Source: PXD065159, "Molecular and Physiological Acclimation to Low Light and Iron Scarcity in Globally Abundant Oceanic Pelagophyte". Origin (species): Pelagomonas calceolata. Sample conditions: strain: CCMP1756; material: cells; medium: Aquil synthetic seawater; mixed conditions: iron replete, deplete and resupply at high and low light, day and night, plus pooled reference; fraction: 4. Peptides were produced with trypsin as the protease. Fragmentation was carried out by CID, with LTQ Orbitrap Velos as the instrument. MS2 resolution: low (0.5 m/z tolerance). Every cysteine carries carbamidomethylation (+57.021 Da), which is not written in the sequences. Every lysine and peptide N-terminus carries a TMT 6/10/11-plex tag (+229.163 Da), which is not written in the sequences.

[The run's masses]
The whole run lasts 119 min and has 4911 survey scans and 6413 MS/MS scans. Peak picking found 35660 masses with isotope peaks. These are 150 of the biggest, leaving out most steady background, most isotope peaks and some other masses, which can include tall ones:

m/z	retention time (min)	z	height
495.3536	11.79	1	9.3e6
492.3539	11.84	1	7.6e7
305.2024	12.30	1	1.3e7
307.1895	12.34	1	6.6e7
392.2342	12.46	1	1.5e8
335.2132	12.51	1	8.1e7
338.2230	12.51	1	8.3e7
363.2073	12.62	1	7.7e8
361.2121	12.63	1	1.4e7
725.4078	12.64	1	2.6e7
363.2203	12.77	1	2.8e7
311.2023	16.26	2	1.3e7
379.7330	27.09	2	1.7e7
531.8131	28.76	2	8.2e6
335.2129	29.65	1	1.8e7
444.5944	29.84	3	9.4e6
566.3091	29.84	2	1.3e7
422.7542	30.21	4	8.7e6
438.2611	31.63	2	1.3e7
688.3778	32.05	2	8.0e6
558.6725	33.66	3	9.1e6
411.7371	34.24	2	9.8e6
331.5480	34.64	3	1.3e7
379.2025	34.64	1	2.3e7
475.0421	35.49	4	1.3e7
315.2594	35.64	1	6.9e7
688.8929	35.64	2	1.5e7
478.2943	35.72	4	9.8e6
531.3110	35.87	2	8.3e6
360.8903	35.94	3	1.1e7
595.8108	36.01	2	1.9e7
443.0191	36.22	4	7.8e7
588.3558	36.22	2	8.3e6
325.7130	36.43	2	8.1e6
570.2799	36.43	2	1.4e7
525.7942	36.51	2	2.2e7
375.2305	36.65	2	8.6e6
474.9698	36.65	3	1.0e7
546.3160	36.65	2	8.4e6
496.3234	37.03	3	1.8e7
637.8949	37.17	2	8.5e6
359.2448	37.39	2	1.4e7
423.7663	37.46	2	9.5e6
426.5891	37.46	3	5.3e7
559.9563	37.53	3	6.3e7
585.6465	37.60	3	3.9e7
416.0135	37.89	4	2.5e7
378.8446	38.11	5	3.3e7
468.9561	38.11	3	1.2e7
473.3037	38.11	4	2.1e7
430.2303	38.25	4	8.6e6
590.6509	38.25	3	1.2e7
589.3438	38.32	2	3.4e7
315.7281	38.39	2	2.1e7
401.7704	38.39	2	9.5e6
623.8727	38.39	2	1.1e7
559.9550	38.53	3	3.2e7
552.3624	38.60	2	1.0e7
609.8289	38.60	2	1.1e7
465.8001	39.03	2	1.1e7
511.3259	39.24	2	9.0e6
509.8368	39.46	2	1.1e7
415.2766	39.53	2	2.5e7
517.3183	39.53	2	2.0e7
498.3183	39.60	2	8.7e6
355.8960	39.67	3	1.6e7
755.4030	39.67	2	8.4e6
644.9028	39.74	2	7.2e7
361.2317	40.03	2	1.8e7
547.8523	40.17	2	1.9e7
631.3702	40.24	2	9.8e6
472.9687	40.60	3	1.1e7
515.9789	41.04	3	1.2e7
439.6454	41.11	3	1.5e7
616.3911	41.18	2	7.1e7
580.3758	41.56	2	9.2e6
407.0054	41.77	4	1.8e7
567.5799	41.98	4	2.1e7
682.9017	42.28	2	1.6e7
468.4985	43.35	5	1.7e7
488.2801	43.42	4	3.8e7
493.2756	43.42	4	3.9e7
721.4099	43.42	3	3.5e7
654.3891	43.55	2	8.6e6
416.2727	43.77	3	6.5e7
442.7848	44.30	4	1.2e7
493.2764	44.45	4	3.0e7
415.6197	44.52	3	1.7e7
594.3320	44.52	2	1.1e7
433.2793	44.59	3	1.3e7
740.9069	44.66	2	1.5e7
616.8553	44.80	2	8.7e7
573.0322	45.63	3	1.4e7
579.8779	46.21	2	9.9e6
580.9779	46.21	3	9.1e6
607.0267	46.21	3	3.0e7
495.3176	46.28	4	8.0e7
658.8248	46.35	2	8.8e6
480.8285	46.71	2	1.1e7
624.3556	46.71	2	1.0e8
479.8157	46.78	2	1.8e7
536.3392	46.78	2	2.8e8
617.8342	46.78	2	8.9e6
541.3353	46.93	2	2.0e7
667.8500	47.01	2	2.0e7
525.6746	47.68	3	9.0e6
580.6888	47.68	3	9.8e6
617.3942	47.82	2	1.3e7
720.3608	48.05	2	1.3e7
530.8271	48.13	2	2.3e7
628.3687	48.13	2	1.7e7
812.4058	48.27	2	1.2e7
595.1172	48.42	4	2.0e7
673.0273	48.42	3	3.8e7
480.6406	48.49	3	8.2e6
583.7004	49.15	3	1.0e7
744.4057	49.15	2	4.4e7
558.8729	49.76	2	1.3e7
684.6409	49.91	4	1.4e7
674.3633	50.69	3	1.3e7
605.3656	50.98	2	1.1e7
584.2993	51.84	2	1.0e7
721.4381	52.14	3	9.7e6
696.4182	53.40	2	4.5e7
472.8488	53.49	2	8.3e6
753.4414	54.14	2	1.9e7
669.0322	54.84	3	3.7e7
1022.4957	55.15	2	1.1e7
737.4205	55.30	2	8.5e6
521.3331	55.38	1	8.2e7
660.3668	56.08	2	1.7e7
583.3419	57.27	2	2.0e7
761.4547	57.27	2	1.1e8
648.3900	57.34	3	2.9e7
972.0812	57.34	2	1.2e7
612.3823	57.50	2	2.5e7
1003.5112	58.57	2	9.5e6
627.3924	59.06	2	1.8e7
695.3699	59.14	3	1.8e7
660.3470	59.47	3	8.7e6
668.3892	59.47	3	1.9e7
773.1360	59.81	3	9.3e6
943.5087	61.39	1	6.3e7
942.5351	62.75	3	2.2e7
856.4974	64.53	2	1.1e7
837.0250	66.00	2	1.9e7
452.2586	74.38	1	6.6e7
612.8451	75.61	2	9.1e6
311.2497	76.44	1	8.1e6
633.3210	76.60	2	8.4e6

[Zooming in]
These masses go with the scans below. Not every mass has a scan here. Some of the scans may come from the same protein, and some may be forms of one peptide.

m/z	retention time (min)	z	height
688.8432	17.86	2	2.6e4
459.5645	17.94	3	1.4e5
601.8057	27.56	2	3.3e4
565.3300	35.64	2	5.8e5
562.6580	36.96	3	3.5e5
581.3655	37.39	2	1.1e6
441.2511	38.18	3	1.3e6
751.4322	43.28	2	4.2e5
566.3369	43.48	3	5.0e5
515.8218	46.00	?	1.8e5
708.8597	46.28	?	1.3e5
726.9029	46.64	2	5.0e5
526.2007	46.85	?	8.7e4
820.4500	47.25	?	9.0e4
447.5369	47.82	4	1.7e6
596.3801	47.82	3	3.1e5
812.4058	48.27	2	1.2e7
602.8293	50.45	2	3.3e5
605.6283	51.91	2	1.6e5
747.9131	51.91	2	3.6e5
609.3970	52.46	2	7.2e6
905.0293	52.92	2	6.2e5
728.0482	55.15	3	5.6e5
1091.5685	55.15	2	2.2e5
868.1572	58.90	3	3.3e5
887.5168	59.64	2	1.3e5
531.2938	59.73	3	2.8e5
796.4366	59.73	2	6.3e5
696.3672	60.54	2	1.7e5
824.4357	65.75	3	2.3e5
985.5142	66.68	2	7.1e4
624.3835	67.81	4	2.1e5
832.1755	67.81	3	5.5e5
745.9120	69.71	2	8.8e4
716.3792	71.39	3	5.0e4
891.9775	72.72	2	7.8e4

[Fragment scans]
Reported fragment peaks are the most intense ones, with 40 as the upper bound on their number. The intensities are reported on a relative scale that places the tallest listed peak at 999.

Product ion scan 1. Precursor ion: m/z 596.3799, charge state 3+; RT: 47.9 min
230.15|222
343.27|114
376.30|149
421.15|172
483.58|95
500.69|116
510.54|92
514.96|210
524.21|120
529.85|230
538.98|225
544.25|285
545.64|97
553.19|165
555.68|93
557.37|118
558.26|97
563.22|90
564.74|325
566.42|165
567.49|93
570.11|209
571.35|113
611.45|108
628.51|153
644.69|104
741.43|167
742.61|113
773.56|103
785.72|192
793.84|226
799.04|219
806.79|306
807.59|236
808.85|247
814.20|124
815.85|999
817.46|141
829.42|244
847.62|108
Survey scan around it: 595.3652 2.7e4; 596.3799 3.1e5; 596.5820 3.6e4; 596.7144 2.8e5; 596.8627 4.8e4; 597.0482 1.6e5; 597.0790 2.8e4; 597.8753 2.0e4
Peptide matches:
1. IRELTSVVQKR, probability 0.98
Source protein: 40S ribosomal protein S3 (PCAL00307_LOCUS21787, A0A7S4EDU1)
Peak annotations:
343.27: b1
514.96: b7++ or y7-H2O++
524.21: y7++
564.74: b8++
611.45: b3-NH3
628.51: b9++ or b3
741.43: b4 or y4-H2O
806.79: b10++

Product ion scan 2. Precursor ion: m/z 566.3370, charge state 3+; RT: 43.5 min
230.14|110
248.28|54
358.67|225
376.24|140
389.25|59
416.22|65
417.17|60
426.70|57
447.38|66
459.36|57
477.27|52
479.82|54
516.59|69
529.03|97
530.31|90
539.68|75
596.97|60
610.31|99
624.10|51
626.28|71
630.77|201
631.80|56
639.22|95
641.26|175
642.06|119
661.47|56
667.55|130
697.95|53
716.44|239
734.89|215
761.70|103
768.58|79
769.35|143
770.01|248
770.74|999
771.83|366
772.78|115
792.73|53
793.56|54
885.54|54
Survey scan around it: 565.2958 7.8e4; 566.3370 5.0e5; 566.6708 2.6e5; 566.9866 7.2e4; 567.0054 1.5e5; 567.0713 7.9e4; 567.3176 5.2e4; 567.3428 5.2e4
Peptide matches: no confident match

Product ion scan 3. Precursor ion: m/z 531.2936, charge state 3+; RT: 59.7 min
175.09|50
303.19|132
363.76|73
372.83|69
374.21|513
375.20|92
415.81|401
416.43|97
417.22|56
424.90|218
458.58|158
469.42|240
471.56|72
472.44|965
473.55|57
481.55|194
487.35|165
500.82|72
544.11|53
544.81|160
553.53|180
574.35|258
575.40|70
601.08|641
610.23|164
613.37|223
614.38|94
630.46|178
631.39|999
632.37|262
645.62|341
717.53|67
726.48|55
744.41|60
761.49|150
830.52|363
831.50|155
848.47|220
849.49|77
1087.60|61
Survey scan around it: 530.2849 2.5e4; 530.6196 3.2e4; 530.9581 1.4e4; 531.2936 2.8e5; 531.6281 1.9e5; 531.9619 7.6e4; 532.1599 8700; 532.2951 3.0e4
Peptide matches:
1. ATLDMSLGSLAQR, probability 0.99
Source protein: Enoyl reductase (ER) domain-containing protein (PECAL_4P15400, A0A8J2SPH9)
Peak annotations:
175.09: y1
303.19: y2
363.76: y7-H2O++
372.83: y7++
374.21: y3
375.20: y3 isotope
416.43: y8++
424.90: b6++
472.44: b7-H2O++
481.55: b7++ or y9++
487.35: y4
500.82: b8-H2O++
553.53: b9++
574.35: y5
575.40: y5 isotope
601.08: b10-H2O++
610.23: b10++
613.37: y6-H2O or b4-NH3
630.46: b4
631.39: y6
632.37: y6 isotope
645.62: b11++
726.48: y7-H2O
744.41: y7
761.49: b5
848.47: b6
849.49: b6 isotope
1087.60: b9-H2O

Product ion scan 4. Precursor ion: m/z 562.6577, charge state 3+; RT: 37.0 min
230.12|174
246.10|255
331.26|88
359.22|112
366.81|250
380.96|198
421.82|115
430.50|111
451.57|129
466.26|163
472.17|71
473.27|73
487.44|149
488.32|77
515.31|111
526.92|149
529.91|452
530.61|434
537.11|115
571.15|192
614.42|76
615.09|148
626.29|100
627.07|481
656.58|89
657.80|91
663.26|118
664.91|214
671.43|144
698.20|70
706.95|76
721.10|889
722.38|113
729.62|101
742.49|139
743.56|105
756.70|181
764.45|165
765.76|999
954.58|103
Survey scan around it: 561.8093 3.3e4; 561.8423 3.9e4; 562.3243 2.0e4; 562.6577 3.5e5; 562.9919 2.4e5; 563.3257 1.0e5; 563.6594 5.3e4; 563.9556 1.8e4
Peptide matches:
1. EVGVGAPDKEAR, probability 0.99
Source protein: AAA+ ATPase domain-containing protein (PECAL_2P02590, A0A8J2WGB0)
Peak annotations:
246.10: y2
331.26: a1
359.22: b1
366.81: y4++
487.44: a3
515.31: b3
537.11: y8++
614.42: b4
615.09: y10++
656.58: b9++
671.43: b5
721.10: b10++
742.49: b6
756.70: b11++
954.58: b8

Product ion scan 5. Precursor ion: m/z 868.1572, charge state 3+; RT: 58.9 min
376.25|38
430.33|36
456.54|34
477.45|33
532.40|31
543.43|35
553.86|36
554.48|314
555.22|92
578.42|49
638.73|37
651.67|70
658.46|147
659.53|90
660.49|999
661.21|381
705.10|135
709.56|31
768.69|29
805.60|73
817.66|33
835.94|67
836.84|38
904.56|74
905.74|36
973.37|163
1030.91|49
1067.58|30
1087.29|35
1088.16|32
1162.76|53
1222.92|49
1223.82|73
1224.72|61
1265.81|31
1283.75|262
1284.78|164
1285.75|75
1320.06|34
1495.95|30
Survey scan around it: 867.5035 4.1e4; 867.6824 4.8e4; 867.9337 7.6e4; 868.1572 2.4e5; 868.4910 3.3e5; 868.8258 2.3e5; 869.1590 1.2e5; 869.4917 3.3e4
Peptide matches:
1. TVIDFVYTDPDTAKTTK, probability 0.99
Source protein: ABC transporter domain-containing protein (PECAL_3P20680, A0A8J2SKK2)
Peak annotations:
376.25: y1
430.33: b2
477.45: y2
543.43: b3
554.48: y6++
578.42: y3
658.46: b4
660.49: y8++
768.69: y10++
805.60: b5
904.56: b6
905.74: b6 isotope
973.37: y13++
1067.58: b7
1087.29: y15++
1222.92: y7
1265.81: b9-H2O
1283.75: b9
1284.78: b9 isotope
1495.95: b11

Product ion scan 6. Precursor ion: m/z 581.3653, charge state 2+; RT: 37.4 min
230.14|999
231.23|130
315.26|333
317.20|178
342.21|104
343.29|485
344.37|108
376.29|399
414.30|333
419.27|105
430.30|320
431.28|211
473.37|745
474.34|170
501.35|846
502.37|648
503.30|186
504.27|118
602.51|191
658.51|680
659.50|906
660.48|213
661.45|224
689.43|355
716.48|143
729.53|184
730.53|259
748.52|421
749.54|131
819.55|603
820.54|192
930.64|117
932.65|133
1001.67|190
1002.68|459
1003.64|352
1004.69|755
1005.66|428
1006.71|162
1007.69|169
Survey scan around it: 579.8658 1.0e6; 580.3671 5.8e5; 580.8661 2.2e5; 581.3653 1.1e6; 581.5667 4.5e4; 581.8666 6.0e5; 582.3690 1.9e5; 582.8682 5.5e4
Peptide matches:
1. IASTSPK, probability 0.95
Source protein: enoyl-CoA hydratase (PECAL_3P01860, A0A8J2SHD3)
Peak annotations:
315.26: a1
343.29: b1
376.29: y1
414.30: b2
473.37: y2 or a3
501.35: b3
602.51: b4
661.45: y4
689.43: b5
730.53: y5-H2O
748.52: y5
749.54: y5 isotope
819.55: y6
820.54: y6 isotope

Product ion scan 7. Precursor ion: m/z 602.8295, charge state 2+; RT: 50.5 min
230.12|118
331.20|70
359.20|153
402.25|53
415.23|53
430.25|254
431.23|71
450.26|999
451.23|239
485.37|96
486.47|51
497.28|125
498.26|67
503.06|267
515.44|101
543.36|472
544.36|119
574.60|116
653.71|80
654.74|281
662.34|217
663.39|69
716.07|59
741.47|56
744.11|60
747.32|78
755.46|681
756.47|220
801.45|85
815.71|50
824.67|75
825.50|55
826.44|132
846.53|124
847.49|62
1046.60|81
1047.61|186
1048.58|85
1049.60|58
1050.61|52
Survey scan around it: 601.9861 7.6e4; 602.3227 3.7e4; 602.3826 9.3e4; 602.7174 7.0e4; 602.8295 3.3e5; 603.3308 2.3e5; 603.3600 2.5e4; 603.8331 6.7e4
Peptide matches:
1. EAIPDAFGR, probability 0.99
Source protein: DNA topoisomerase VI subunit B transducer domain-containing protein (PECAL_3P25470, A0A8J2SQN5)
Peak annotations:
331.20: a1
359.20: b1
402.25: a2
430.25: b2
431.23: b2 isotope
450.26: y4
451.23: y4 isotope
515.44: a3
543.36: b3
544.36: b3 isotope
662.34: y6
663.39: y6 isotope
755.46: b5
756.47: b5 isotope
826.44: b6
846.53: y8
847.49: y8 isotope

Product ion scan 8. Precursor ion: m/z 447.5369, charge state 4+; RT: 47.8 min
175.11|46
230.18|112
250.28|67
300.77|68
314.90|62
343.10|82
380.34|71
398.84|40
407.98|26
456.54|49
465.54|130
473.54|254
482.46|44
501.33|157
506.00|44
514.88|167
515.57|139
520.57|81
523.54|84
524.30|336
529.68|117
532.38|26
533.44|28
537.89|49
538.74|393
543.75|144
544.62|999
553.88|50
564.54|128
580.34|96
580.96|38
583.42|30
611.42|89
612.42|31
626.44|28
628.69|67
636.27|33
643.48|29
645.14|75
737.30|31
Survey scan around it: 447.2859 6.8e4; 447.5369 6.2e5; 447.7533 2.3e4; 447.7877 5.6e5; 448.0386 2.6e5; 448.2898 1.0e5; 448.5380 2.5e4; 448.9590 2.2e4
Same neutral mass as scan 1, in a different charge state and at about the same time. Shared peaks include scan 1's b1, b8++ and y7++.
Peptide matches:
1. IRELTSVVQKR, probability 0.99
Source protein: 40S ribosomal protein S3 (PCAL00307_LOCUS21787, A0A7S4EDU1)
Peak annotations:
175.11: y1
250.28: b2++
314.90: b3++
343.10: b1
380.34: y4++
465.54: b6++
473.54: y6++
514.88: b7++ or y7-H2O++
524.30: y7++
532.38: y2
538.74: b10+++
564.54: b8++
580.34: y8++
611.42: b3-NH3
612.42: b3-NH3 isotope
643.48: y3-NH3
645.14: y9++

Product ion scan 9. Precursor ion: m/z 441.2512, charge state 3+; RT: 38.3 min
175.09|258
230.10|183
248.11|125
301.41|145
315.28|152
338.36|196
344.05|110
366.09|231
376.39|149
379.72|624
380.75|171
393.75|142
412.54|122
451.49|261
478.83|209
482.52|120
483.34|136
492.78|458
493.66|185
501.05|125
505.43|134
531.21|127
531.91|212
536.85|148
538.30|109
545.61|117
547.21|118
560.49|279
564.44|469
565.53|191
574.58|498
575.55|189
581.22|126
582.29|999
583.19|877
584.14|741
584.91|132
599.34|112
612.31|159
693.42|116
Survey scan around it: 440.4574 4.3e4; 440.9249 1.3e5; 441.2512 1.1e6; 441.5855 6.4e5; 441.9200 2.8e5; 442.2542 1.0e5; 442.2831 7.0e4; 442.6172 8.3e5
Peptide matches:
1. NREELLYR, probability 0.99
Source protein: Enoyl reductase (ER) domain-containing protein (PECAL_4P15400, A0A8J2SPH9)
Peak annotations:
175.09: y1
315.28: b3++
338.36: y2
379.72: b4++
451.49: y3
492.78: b6++
564.44: y4
565.53: y4 isotope
574.58: b7++
693.42: y5

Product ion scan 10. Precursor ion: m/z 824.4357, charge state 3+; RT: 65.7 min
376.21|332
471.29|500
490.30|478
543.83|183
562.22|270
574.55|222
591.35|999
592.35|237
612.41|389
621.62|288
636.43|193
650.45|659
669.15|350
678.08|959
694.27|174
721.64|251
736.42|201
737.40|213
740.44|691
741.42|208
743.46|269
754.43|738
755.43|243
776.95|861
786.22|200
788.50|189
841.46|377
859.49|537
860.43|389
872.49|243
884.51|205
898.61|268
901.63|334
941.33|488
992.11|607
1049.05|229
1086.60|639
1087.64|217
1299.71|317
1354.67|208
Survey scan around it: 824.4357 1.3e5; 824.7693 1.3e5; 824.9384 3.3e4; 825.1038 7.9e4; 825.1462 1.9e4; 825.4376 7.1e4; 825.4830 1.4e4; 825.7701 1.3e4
Peptide matches:
1. LQPTATGPMDLSEFYTNK, probability 0.99
Source protein: SnoaL-like domain-containing protein (PCAL00307_LOCUS11192, A0A7S4E7V1)
Peak annotations:
376.21: y1
471.29: b2
490.30: y2
591.35: y3
592.35: y3 isotope
612.41: b10-H2O++
621.62: b10++
678.08: b11++
721.64: b12++
736.42: y4-H2O
737.40: y4-NH3
740.44: b5
741.42: b5 isotope
754.43: y4
755.43: y4 isotope
776.95: b13-H2O++
786.22: b13++
841.46: b6
859.49: b14++
884.51: y5-NH3
898.61: b7
901.63: y5
941.33: b15++
1354.67: b11

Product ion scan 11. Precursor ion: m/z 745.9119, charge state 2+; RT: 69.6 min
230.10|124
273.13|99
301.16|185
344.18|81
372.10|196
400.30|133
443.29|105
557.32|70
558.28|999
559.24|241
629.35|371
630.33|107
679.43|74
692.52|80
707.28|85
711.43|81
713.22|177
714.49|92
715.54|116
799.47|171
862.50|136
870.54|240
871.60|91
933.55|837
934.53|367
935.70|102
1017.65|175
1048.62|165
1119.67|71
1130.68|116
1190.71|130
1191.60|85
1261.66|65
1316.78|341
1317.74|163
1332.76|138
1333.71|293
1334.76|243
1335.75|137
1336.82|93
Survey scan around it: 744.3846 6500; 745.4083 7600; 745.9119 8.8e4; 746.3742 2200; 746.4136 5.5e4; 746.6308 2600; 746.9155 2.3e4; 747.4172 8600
Peptide matches:
1. AAADALGAFLADR, probability 0.99
Source protein: Conserved oligomeric Golgi complex subunit 7 (PECAL_2P09610, A0A8J2SHK9)
Peak annotations:
273.13: y2-NH3 or a1
301.16: b1
344.18: y3-NH3 or a2
443.29: b3
558.28: b4
559.24: b4 isotope
629.35: b5
630.33: b5 isotope
692.52: y6
714.49: a6
799.47: b7
862.50: y8
870.54: b8
871.60: b8 isotope
933.55: y9
934.53: y9 isotope
1017.65: b9
1048.62: y10
1119.67: y11
1130.68: b10
1190.71: y12
1191.60: y12 isotope
1316.78: b12
1317.74: b12 isotope

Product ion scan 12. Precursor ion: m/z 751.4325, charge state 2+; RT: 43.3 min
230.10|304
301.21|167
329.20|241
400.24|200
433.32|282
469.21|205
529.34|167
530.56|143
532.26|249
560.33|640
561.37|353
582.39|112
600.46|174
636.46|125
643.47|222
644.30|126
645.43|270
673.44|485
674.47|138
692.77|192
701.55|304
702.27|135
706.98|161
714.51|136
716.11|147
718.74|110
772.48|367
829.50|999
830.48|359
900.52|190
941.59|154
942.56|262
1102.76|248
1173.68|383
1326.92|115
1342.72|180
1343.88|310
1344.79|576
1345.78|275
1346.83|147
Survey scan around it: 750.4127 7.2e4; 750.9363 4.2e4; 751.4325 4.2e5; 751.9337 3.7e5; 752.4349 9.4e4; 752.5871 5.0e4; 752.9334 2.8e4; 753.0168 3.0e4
Peptide matches:
1. VACIGPNGAGK, probability 0.99
Source protein: ABC transporter domain-containing protein (PECAL_3P20680, A0A8J2SKK2)
Peak annotations:
301.21: a1
329.20: b1
400.24: b2
433.32: y2
532.26: a3
560.33: b3
645.43: a4
673.44: b4
674.47: b4 isotope
772.48: y6
829.50: y7
830.48: y7 isotope
941.59: b7
942.56: y8
1102.76: y9
1173.68: y10

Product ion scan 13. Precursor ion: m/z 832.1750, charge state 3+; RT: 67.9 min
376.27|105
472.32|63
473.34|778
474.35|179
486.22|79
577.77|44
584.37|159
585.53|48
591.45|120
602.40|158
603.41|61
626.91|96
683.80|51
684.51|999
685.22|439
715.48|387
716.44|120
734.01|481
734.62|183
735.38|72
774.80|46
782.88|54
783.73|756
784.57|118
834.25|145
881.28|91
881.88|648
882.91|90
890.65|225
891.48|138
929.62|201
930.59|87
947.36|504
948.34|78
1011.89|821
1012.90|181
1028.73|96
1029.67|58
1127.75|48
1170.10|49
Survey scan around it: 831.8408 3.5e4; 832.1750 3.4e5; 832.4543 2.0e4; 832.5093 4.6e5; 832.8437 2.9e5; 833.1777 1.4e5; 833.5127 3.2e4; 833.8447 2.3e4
Peptide matches:
1. TGPKEPLADVVTILEPK, probability 0.99
Source protein: 40S ribosomal protein S3 (PCAL00307_LOCUS21787, A0A7S4EDU1)
Peak annotations:
376.27: y1
473.34: y2
474.35: y2 isotope
486.22: b5++
584.37: y3-H2O
585.53: y3-H2O isotope
591.45: b7++
602.40: y3
603.41: y3 isotope
626.91: b8++
684.51: b9++
715.48: y4
716.44: y4 isotope
734.01: b10++
783.73: b11++
834.25: b12++
890.65: b13++
929.62: y6
930.59: y6 isotope
947.36: b14++
1011.89: b15++
1028.73: y7
1029.67: y7 isotope
1127.75: y8

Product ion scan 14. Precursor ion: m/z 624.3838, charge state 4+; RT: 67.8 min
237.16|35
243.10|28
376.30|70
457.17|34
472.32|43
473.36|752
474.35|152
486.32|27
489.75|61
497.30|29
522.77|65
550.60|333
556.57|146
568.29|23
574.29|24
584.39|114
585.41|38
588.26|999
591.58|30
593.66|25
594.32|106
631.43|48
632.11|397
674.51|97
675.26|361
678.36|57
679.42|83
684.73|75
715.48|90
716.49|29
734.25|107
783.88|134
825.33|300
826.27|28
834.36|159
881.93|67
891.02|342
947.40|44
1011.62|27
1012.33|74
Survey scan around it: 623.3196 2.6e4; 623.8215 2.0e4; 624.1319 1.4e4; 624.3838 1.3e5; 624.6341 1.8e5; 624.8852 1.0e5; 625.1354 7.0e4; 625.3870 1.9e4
Same neutral mass as scan 13, at another charge and at about the same time. The peaks in common include scan 13's b10++, b11++, b12++, b13++, b14++, y1, y2 and y4.
Peptide matches:
1. TGPKEPLADVVTILEPK, probability 0.99
Source protein: 40S ribosomal protein S3 (PCAL00307_LOCUS21787, A0A7S4EDU1)
Peak annotations:
237.16: y2++
376.30: y1
473.36: y2
474.35: y2 isotope
486.32: b5++
584.39: y3-H2O
591.58: b7++
684.73: b9++
715.48: y4
716.49: y4 isotope
734.25: b10++
783.88: b11++
834.36: b12++
891.02: b13++
947.40: b14++

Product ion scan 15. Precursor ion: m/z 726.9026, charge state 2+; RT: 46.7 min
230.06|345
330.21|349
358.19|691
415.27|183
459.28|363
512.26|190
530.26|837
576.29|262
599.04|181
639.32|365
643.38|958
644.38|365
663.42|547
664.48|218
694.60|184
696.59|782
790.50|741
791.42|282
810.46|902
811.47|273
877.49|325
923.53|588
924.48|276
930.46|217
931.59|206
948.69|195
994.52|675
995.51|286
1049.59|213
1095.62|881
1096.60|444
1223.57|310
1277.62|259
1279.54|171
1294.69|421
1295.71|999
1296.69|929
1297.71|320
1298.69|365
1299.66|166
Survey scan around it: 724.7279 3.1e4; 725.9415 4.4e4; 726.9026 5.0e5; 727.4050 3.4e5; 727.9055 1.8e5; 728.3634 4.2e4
Peptide matches:
1. QTALFSATQTR, probability 0.99
Source protein: ATP-dependent RNA helicase (PECAL_6P06870, A0A8J2T0L1)
Peak annotations:
330.21: a1
358.19: b1
459.28: b2
512.26: b3-H2O
530.26: b3
576.29: y5
643.38: b4
644.38: b4 isotope
663.42: y6
664.48: y6 isotope
790.50: b5
791.42: b5 isotope
810.46: y7
811.47: y7 isotope
877.49: b6
923.53: y8
924.48: y8 isotope
930.46: b7-H2O
948.69: b7
994.52: y9
995.51: y9 isotope
1049.59: b8
1095.62: y10
1096.60: y10 isotope

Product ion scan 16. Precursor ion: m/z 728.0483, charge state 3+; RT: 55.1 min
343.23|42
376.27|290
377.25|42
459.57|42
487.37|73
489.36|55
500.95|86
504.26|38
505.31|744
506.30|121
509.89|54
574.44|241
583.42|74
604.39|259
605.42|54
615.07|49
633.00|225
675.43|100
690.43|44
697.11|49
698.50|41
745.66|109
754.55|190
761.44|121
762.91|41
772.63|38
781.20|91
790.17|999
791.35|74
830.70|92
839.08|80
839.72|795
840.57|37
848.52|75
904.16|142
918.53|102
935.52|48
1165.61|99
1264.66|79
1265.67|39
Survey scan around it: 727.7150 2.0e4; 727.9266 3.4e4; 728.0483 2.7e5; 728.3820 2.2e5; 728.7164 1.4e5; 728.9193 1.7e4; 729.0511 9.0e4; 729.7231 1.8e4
Peptide matches:
1. ISEMASSTEVQDAVEK, probability 0.99
Source protein: ABC transporter domain-containing protein (PECAL_3P20680, A0A8J2SKK2)
Peak annotations:
343.23: b1
376.27: y1
377.25: y1 isotope
487.37: y2-H2O
505.31: y2
506.30: y2 isotope
583.42: b9++
604.39: y3
605.42: y3 isotope
633.00: b10++
675.43: y4
690.43: b4
697.11: b11++
745.66: b12-H2O++
754.55: b12++
761.44: b5
790.17: b13++
830.70: b14-H2O++
839.72: b14++
848.52: b6
904.16: b15++
918.53: y6
935.52: b7
1165.61: b9
1264.66: b10
1265.67: b10 isotope

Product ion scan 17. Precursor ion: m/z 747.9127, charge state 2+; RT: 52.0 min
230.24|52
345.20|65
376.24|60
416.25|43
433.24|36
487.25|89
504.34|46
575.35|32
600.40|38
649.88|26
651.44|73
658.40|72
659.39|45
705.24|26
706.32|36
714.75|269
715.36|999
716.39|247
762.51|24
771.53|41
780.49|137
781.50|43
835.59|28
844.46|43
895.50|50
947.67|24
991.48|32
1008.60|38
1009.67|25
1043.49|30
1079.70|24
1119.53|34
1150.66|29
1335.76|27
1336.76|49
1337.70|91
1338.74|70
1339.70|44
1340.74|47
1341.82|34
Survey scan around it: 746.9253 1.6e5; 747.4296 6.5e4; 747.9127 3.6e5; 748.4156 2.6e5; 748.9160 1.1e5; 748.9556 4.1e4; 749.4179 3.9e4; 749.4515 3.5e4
Peptide matches:
1. DAALDEFQK, probability 0.99
Source protein: HIT domain-containing protein (PECAL_3P08300, A0A8J2SPD0)
Peak annotations:
345.20: b1
376.24: y1
416.25: b2
487.25: b3
504.34: y2
600.40: b4
651.44: y3
715.36: b5
716.39: b5 isotope
762.51: y4-H2O
780.49: y4
781.50: y4 isotope
844.46: b6
895.50: y5
991.48: b7
1008.60: y6
1009.67: y6 isotope
1079.70: y7
1119.53: b8
1150.66: y8

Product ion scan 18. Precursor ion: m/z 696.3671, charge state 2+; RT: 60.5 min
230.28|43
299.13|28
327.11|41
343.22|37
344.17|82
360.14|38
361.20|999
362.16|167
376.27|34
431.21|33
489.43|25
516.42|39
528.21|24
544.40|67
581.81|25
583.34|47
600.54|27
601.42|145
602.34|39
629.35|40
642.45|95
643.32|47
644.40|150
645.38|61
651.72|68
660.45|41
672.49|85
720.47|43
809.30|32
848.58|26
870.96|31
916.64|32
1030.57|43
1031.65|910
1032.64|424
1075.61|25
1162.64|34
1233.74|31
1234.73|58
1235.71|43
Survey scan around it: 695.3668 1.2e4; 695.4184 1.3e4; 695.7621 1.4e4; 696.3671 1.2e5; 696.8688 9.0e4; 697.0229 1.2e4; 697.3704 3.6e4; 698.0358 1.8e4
Peptide matches:
1. SGGLGAPFDWR, probability 0.95
Source protein: Indole-3-glycerol phosphate synthase (PCAL00307_LOCUS18615, A0A7S4A497)
Peak annotations:
343.22: y2-H2O
344.17: y2-NH3
361.20: y2
362.16: y2 isotope
431.21: b3
516.42: a4
544.40: b4
583.34: b5-H2O
601.42: b5
602.34: b5 isotope
644.40: a6
672.49: b6
720.47: y5
848.58: y7
916.64: b8
1031.65: b9
1032.64: b9 isotope
1075.61: y10

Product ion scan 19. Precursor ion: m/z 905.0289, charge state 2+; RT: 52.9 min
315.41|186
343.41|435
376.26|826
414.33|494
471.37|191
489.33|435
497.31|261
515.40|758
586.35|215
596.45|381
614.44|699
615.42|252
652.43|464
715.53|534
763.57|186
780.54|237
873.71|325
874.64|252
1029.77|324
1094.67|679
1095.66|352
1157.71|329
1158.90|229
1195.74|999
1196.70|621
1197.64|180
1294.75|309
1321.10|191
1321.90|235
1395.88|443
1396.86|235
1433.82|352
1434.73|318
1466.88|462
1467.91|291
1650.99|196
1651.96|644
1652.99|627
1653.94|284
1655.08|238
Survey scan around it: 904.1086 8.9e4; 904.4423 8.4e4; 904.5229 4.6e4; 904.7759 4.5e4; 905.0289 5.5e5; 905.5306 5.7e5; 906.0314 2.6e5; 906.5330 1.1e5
Peptide matches:
1. LATVTGEQQYIK, probability 0.99
Source protein: Coronin (PECAL_1P07210, A0A8J2S457)
Peak annotations:
315.41: a1
343.41: b1
376.26: y1
414.33: b2
471.37: y2-H2O
489.33: y2
497.31: b3-H2O
515.40: b3
586.35: a4
596.45: b4-H2O
614.44: b4
615.42: b4 isotope
652.43: y3
715.53: b5
763.57: y4-NH3
780.54: y4
1029.77: b8
1094.67: y7
1095.66: y7 isotope
1157.71: b9
1158.90: b9 isotope
1195.74: y8
1196.70: y8 isotope
1294.75: y9
1395.88: y10
1396.86: y10 isotope
1433.82: b11
1434.73: b11 isotope
1466.88: y11
1467.91: y11 isotope

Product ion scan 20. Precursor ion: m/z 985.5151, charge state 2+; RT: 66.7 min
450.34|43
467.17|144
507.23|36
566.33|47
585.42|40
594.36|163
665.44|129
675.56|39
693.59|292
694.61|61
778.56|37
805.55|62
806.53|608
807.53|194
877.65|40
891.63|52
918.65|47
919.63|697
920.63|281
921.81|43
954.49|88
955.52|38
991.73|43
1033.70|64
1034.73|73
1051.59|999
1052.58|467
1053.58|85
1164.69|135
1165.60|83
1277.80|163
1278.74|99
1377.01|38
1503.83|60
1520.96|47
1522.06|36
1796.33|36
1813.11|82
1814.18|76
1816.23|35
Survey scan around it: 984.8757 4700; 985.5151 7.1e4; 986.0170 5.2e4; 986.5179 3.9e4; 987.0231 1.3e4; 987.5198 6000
Peptide matches:
1. GYGSVLLPPFAGDYER, probability 0.99
Source protein: B9 domain-containing protein 1 (PECAL_4P08470, A0A8J2WZC0)
Peak annotations:
450.34: b2
467.17: y3
507.23: b3
566.33: a4
594.36: b4
665.44: a5
675.56: b5-H2O
693.59: b5
694.61: b5 isotope
778.56: a6
806.53: b6
807.53: b6 isotope
891.63: a7
919.63: b7
920.63: b7 isotope
954.49: y8
955.52: y8 isotope
1051.59: y9
1052.58: y9 isotope
1164.69: y10
1165.60: y10 isotope
1277.80: y11
1278.74: y11 isotope
1520.96: y14
1522.06: y14 isotope

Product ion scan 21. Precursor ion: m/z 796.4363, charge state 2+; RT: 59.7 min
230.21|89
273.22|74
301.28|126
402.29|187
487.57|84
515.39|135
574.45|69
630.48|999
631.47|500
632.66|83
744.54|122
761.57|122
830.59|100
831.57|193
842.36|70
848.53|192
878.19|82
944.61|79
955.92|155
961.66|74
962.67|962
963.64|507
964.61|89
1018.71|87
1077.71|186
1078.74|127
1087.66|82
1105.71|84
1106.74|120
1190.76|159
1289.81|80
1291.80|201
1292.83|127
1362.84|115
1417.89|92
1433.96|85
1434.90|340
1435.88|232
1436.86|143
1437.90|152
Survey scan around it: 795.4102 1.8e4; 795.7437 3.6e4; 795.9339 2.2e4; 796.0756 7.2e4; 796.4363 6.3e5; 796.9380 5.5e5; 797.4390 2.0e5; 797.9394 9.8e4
Same neutral mass as scan 3, in a different charge state and at about the same time. Recurring here: that scan's b4, b5, b6, y5, y6 and y7.
Peptide matches:
1. ATLDMSLGSLAQR, probability 0.99
Source protein: Enoyl reductase (ER) domain-containing protein (PECAL_4P15400, A0A8J2SPH9)
Peak annotations:
273.22: a1
301.28: b1
402.29: b2
487.57: a3 or y4
515.39: b3
574.45: y5
630.48: b4
631.47: y6
632.66: y6 isotope
744.54: y7
761.57: b5
830.59: b6-H2O
831.57: y8
848.53: b6
944.61: y9-H2O
961.66: b7
962.67: y9
963.64: y9 isotope
1018.71: b8
1077.71: y10
1078.74: y10 isotope
1087.66: b9-H2O
1105.71: b9
1190.76: y11
1289.81: b11
1291.80: y12
1292.83: y12 isotope
1417.89: b12

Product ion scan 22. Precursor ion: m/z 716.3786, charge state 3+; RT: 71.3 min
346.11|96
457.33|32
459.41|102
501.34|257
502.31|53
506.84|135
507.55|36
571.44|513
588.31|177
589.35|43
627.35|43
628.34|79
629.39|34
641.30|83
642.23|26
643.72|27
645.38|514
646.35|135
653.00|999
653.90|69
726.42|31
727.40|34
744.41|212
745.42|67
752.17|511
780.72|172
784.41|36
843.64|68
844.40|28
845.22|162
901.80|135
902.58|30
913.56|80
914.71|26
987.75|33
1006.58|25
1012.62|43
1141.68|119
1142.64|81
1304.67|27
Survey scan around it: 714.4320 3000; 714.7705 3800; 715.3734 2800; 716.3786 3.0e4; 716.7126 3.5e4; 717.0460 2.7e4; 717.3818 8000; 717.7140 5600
Peptide matches:
1. SLAPGEEVEYVVGELNGR, probability 0.99
Source protein: CSD domain-containing protein (PECAL_2P26830, A0A8J2SKU9)
Peak annotations:
346.11: y3
457.33: b7++
459.41: y4
501.34: b3
502.31: b3 isotope
506.84: b8++
571.44: b9++
588.31: y5
589.35: y5 isotope
627.35: y6-H2O
628.34: y6-NH3
629.39: y6-NH3 isotope
645.38: y6
646.35: y6 isotope
653.00: b10++
726.42: y7-H2O
727.40: y7-NH3
744.41: y7
745.42: y7 isotope
752.17: b12++
780.72: b13++
784.41: b6
843.64: y8
845.22: b14++
901.80: b15++
913.56: b7
914.71: b7 isotope
1006.58: y9
1012.62: b8
1141.68: b9
1142.64: b9 isotope
1304.67: b10

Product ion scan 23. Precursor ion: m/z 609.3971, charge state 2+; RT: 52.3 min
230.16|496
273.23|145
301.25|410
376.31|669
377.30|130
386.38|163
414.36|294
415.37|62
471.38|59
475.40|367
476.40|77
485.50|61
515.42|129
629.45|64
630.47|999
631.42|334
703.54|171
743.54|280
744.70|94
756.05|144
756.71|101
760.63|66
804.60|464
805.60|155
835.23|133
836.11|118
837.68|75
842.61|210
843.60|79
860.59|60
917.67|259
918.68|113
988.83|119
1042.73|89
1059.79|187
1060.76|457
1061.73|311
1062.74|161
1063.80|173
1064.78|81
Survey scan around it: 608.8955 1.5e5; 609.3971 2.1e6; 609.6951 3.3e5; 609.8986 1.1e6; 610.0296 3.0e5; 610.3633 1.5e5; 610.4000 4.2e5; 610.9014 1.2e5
Peptide matches:
1. AITDIVK, probability 0.99
Source protein: methionine adenosyltransferase (PECAL_5P18070, A0A8J2T0S0)
Peak annotations:
273.23: a1
301.25: b1
376.31: y1
377.30: y1 isotope
386.38: a2
414.36: b2
415.37: b2 isotope
475.40: y2
476.40: y2 isotope
515.42: b3
630.47: b4
631.42: b4 isotope
703.54: y4
743.54: b5
744.70: b5 isotope
804.60: y5
805.60: y5 isotope
842.61: b6
843.60: b6 isotope
917.67: y6
918.68: y6 isotope

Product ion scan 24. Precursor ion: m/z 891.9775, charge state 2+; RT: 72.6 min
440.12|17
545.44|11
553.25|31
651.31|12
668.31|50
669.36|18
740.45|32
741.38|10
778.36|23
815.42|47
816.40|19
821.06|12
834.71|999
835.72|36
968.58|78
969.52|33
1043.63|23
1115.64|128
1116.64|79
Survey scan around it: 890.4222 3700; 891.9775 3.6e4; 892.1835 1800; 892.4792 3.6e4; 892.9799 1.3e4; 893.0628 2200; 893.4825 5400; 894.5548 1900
Peptide matches:
1. ANPEVEVFPIDNLP, probability 0.60
Source protein: Peptidase S9 prolyl oligopeptidase catalytic domain-containing protein (PECAL_2P04240, A0A8J2WVK8), if the peptide is right
Peak annotations:
553.25: y5-H2O
668.31: y6
669.36: y6 isotope
740.45: b5
741.38: b5 isotope
815.42: y7
816.40: y7 isotope
968.58: b7
969.52: b7 isotope
1043.63: y9
1115.64: b8
1116.64: b8 isotope

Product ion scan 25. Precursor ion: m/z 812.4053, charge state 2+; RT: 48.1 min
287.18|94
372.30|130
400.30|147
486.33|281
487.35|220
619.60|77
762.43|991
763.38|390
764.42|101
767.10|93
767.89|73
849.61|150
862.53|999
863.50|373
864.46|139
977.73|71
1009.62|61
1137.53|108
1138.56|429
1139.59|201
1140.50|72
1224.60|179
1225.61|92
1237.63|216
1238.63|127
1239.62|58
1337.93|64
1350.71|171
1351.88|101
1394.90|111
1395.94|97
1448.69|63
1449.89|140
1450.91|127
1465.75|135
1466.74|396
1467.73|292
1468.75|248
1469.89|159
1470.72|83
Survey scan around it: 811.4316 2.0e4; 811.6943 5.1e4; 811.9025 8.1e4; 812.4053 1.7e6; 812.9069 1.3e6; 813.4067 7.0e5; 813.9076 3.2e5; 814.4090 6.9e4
Peptide matches:
1. GLSCDSCEVLVR, probability 0.99
Source protein: methionine adenosyltransferase (PECAL_5P18070, A0A8J2T0S0)
Peak annotations:
287.18: b1
372.30: a2
400.30: b2
486.33: y4
487.35: b3
762.43: b5
763.38: b5 isotope
849.61: b6
862.53: y7
863.50: y7 isotope
977.73: y8
1009.62: b7
1137.53: y9
1138.56: b8
1139.59: b8 isotope
1224.60: y10
1225.61: y10 isotope
1237.63: b9
1238.63: b9 isotope
1350.71: b10
1351.88: b10 isotope
1449.89: b11
1450.91: b11 isotope

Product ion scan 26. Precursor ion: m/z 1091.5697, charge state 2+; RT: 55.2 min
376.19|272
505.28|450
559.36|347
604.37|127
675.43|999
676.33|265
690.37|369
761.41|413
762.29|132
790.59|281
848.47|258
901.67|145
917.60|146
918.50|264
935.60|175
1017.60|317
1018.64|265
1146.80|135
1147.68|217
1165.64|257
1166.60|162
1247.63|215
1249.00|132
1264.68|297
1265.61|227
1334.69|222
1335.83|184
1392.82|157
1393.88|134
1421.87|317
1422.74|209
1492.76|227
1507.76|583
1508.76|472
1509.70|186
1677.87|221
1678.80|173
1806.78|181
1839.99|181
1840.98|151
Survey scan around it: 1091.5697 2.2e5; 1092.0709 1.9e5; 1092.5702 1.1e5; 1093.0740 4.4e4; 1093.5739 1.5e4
The same neutral mass as scan 16, in a different charge state and at about the same time. Recurring here: scan 16's b7, b9, b10, y1, y2, y3, y4 and y6.
Peptide matches:
1. ISEMASSTEVQDAVEK, probability 0.99
Source protein: ABC transporter domain-containing protein (PECAL_3P20680, A0A8J2SKK2)
Peak annotations:
376.19: y1
505.28: y2
559.36: b3
604.37: y3
675.43: y4
676.33: y4 isotope
690.37: b4
761.41: b5
762.29: b5 isotope
790.59: y5
848.47: b6
917.60: b7-H2O
918.50: y6
935.60: b7
1017.60: y7
1146.80: y8
1147.68: b9-H2O
1165.64: b9
1166.60: b9 isotope
1247.63: y9
1264.68: b10
1265.61: b10 isotope
1334.69: y10
1335.83: y10 isotope
1392.82: b11
1393.88: b11 isotope
1421.87: y11
1422.74: y11 isotope
1492.76: y12
1507.76: b12
1508.76: b12 isotope
1677.87: b14
1678.80: b14 isotope
1806.78: b15
1839.99: y15
1840.98: y15 isotope

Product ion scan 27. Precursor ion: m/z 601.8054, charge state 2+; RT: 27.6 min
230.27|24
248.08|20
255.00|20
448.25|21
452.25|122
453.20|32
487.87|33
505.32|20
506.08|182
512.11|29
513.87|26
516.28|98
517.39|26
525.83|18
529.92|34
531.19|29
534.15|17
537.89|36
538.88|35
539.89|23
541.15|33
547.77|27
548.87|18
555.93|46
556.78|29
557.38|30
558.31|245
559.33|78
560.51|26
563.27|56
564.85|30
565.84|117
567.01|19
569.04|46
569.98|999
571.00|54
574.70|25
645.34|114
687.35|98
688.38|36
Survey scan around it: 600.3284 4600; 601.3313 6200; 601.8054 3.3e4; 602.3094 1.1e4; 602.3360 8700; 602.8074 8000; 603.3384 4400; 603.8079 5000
Peptide matches:
1. AAADEPM[+15.9949]PR, probability 0.90
Source protein: dolichyl-diphosphooligosaccharide--protein glycotransferase (PECAL_4P11830, A0A8J2SUE8)
Peak annotations:
516.28: y4
517.39: y4 isotope
558.31: b4
559.33: b4 isotope
645.34: y5
687.35: b5
688.38: b5 isotope

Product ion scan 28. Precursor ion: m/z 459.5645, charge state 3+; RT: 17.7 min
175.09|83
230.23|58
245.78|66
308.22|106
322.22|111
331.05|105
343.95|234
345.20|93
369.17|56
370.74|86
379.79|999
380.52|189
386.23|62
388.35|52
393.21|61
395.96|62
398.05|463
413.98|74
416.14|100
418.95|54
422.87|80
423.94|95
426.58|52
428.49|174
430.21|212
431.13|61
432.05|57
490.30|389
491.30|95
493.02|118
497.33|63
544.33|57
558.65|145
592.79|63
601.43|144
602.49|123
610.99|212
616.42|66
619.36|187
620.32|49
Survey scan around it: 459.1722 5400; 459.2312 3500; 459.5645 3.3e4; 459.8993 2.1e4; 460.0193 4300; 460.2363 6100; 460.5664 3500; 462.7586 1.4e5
Peptide matches:
1. RQEDEPMSR, probability 0.99
Source protein: CSD domain-containing protein (PECAL_2P26830, A0A8J2SKU9)
Peak annotations:
175.09: y1
245.78: y4++
322.22: b3++
370.74: b4-H2O++
379.79: b4++
386.23: b1
393.21: y3
490.30: y4
491.30: y4 isotope
493.02: b6++
497.33: b2-NH3
558.65: b7++
619.36: y5
620.32: y5 isotope

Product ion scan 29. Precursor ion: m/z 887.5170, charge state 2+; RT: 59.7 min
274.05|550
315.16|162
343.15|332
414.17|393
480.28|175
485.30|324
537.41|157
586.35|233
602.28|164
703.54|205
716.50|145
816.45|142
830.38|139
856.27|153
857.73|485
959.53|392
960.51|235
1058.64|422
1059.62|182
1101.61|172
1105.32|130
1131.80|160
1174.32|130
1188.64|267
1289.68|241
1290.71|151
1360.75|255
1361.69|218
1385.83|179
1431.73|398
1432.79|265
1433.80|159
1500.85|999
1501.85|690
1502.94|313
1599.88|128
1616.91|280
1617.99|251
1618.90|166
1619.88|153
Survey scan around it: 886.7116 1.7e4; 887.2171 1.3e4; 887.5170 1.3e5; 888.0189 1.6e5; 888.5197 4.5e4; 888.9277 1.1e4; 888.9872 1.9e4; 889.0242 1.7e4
Peptide matches:
1. LAATSTNAVTLIDVR, probability 0.99
Source protein: LisH domain-containing protein (PCAL00307_LOCUS3751, A0A7S4E3J0)
Peak annotations:
274.05: y2
315.16: a1
343.15: b1
414.17: b2
485.30: b3
586.35: b4
716.50: y6 or y14++
959.53: b8
960.51: b8 isotope
1058.64: b9
1059.62: b9 isotope
1101.61: y10
1188.64: y11
1289.68: y12
1290.71: y12 isotope
1360.75: y13
1361.69: y13 isotope
1385.83: b12
1431.73: y14
1432.79: y14 isotope
1500.85: b13
1501.85: b13 isotope
1599.88: b14

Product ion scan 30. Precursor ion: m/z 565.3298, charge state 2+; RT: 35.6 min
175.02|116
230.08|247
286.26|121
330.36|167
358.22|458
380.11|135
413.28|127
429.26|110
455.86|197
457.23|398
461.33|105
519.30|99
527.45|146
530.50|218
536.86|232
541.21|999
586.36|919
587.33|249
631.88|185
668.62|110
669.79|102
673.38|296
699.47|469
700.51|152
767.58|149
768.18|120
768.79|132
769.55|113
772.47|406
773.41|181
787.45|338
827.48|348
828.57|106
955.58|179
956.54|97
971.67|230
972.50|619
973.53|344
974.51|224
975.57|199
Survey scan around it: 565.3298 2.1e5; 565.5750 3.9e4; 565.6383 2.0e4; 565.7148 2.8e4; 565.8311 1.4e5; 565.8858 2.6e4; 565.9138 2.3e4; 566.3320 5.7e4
Peptide matches:
1. QVELQQR, probability 0.99
Source protein: 1,3-beta-glucan synthase (PECAL_6P01020, A0A8J2T241)
Peak annotations:
175.02: y1
286.26: y2-NH3
330.36: a1
358.22: b1
413.28: y3-H2O
429.26: a2
457.23: b2
586.36: b3
587.33: b3 isotope
673.38: y5
699.47: b4
700.51: b4 isotope
772.47: y6
773.41: y6 isotope
827.48: b5
828.57: b5 isotope
955.58: b6
956.54: b6 isotope

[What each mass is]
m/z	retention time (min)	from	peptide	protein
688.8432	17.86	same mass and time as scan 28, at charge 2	RQEDEPMSR	CSD domain-containing protein (A0A8J2SKU9)
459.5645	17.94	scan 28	RQEDEPMSR	CSD domain-containing protein (A0A8J2SKU9)
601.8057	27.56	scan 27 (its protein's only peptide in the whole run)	AAADEPM[+15.9949]PR	dolichyl-diphosphooligosaccharide--protein glycotransferase (A0A8J2SUE8) (rests on one peptide)
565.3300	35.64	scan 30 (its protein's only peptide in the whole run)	QVELQQR	1,3-beta-glucan synthase (A0A8J2T241) (rests on one peptide)
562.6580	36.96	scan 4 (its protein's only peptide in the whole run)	EVGVGAPDKEAR	AAA+ ATPase domain-containing protein (A0A8J2WGB0) (rests on one peptide)
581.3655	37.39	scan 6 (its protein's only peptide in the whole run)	IASTSPK	enoyl-CoA hydratase (A0A8J2SHD3) (rests on one peptide)
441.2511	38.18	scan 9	NREELLYR	Enoyl reductase (ER) domain-containing protein (A0A8J2SPH9)
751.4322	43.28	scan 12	VACIGPNGAGK	ABC transporter domain-containing protein (A0A8J2SKK2)
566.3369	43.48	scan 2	unassigned	-
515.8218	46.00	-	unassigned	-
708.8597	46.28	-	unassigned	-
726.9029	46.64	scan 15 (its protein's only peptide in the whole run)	QTALFSATQTR	ATP-dependent RNA helicase (A0A8J2T0L1) (rests on one peptide)
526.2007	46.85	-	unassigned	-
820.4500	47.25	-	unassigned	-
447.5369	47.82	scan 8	IRELTSVVQKR	40S ribosomal protein S3 (A0A7S4EDU1)
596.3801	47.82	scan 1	IRELTSVVQKR	40S ribosomal protein S3 (A0A7S4EDU1)
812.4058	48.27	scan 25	GLSCDSCEVLVR	methionine adenosyltransferase (A0A8J2T0S0)
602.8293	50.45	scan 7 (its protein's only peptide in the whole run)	EAIPDAFGR	DNA topoisomerase VI subunit B transducer domain-containing protein (A0A8J2SQN5) (rests on one peptide)
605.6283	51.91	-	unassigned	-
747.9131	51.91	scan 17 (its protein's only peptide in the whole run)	DAALDEFQK	HIT domain-containing protein (A0A8J2SPD0) (rests on one peptide)
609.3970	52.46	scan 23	AITDIVK	methionine adenosyltransferase (A0A8J2T0S0)
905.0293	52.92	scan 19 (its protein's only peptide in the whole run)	LATVTGEQQYIK	Coronin (A0A8J2S457) (rests on one peptide)
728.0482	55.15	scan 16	ISEMASSTEVQDAVEK	ABC transporter domain-containing protein (A0A8J2SKK2)
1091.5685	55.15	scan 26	ISEMASSTEVQDAVEK	ABC transporter domain-containing protein (A0A8J2SKK2)
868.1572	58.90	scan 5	TVIDFVYTDPDTAKTTK	ABC transporter domain-containing protein (A0A8J2SKK2)
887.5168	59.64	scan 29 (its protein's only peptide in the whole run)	LAATSTNAVTLIDVR	LisH domain-containing protein (A0A7S4E3J0) (rests on one peptide)
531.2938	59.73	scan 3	ATLDMSLGSLAQR	Enoyl reductase (ER) domain-containing protein (A0A8J2SPH9)
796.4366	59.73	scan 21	ATLDMSLGSLAQR	Enoyl reductase (ER) domain-containing protein (A0A8J2SPH9)
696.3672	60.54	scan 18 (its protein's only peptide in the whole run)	SGGLGAPFDWR	Indole-3-glycerol phosphate synthase (A0A7S4A497) (rests on one peptide)
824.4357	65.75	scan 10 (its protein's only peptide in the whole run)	LQPTATGPMDLSEFYTNK	SnoaL-like domain-containing protein (A0A7S4E7V1) (rests on one peptide)
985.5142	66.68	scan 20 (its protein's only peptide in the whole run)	GYGSVLLPPFAGDYER	B9 domain-containing protein 1 (A0A8J2WZC0) (rests on one peptide)
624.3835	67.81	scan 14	TGPKEPLADVVTILEPK	40S ribosomal protein S3 (A0A7S4EDU1)
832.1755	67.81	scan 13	TGPKEPLADVVTILEPK	40S ribosomal protein S3 (A0A7S4EDU1)
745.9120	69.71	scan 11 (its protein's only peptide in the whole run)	AAADALGAFLADR	Conserved oligomeric Golgi complex subunit 7 (A0A8J2SHK9) (rests on one peptide)
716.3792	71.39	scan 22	SLAPGEEVEYVVGELNGR	CSD domain-containing protein (A0A8J2SKU9)
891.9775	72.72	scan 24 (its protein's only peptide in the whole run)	ANPEVEVFPIDNLP (uncertain)	Peptidase S9 prolyl oligopeptidase catalytic domain-containing protein (A0A8J2WVK8), if the peptide is right (rests on one peptide)

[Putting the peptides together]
- Scans 1, 8, 13 and 14: 2 peptides of 40S ribosomal protein S3 (PCAL00307_LOCUS21787, A0A7S4EDU1). These scans cover residues 65-75 and 197-213 of its 238 residues.
- Scans 3, 9 and 21: 2 peptides of Enoyl reductase (ER) domain-containing protein (PECAL_4P15400, A0A8J2SPH9). These scans cover residues 319-331 and 370-377 of its 424 residues.
- Scans 5, 12, 16 and 26: 3 peptides of ABC transporter domain-containing protein (PECAL_3P20680, A0A8J2SKK2). These scans cover residues 296-311, 657-667 and 746-762 of its 1019 residues.
- Scans 22 and 28: 2 peptides of CSD domain-containing protein (PECAL_2P26830, A0A8J2SKU9). These scans cover residues 315-323 and 382-399 of its 425 residues.
- Scans 23 and 25: 2 peptides of methionine adenosyltransferase (PECAL_5P18070, A0A8J2T0S0). These scans cover residues 952-963 and 1237-1243 of its 1322 residues.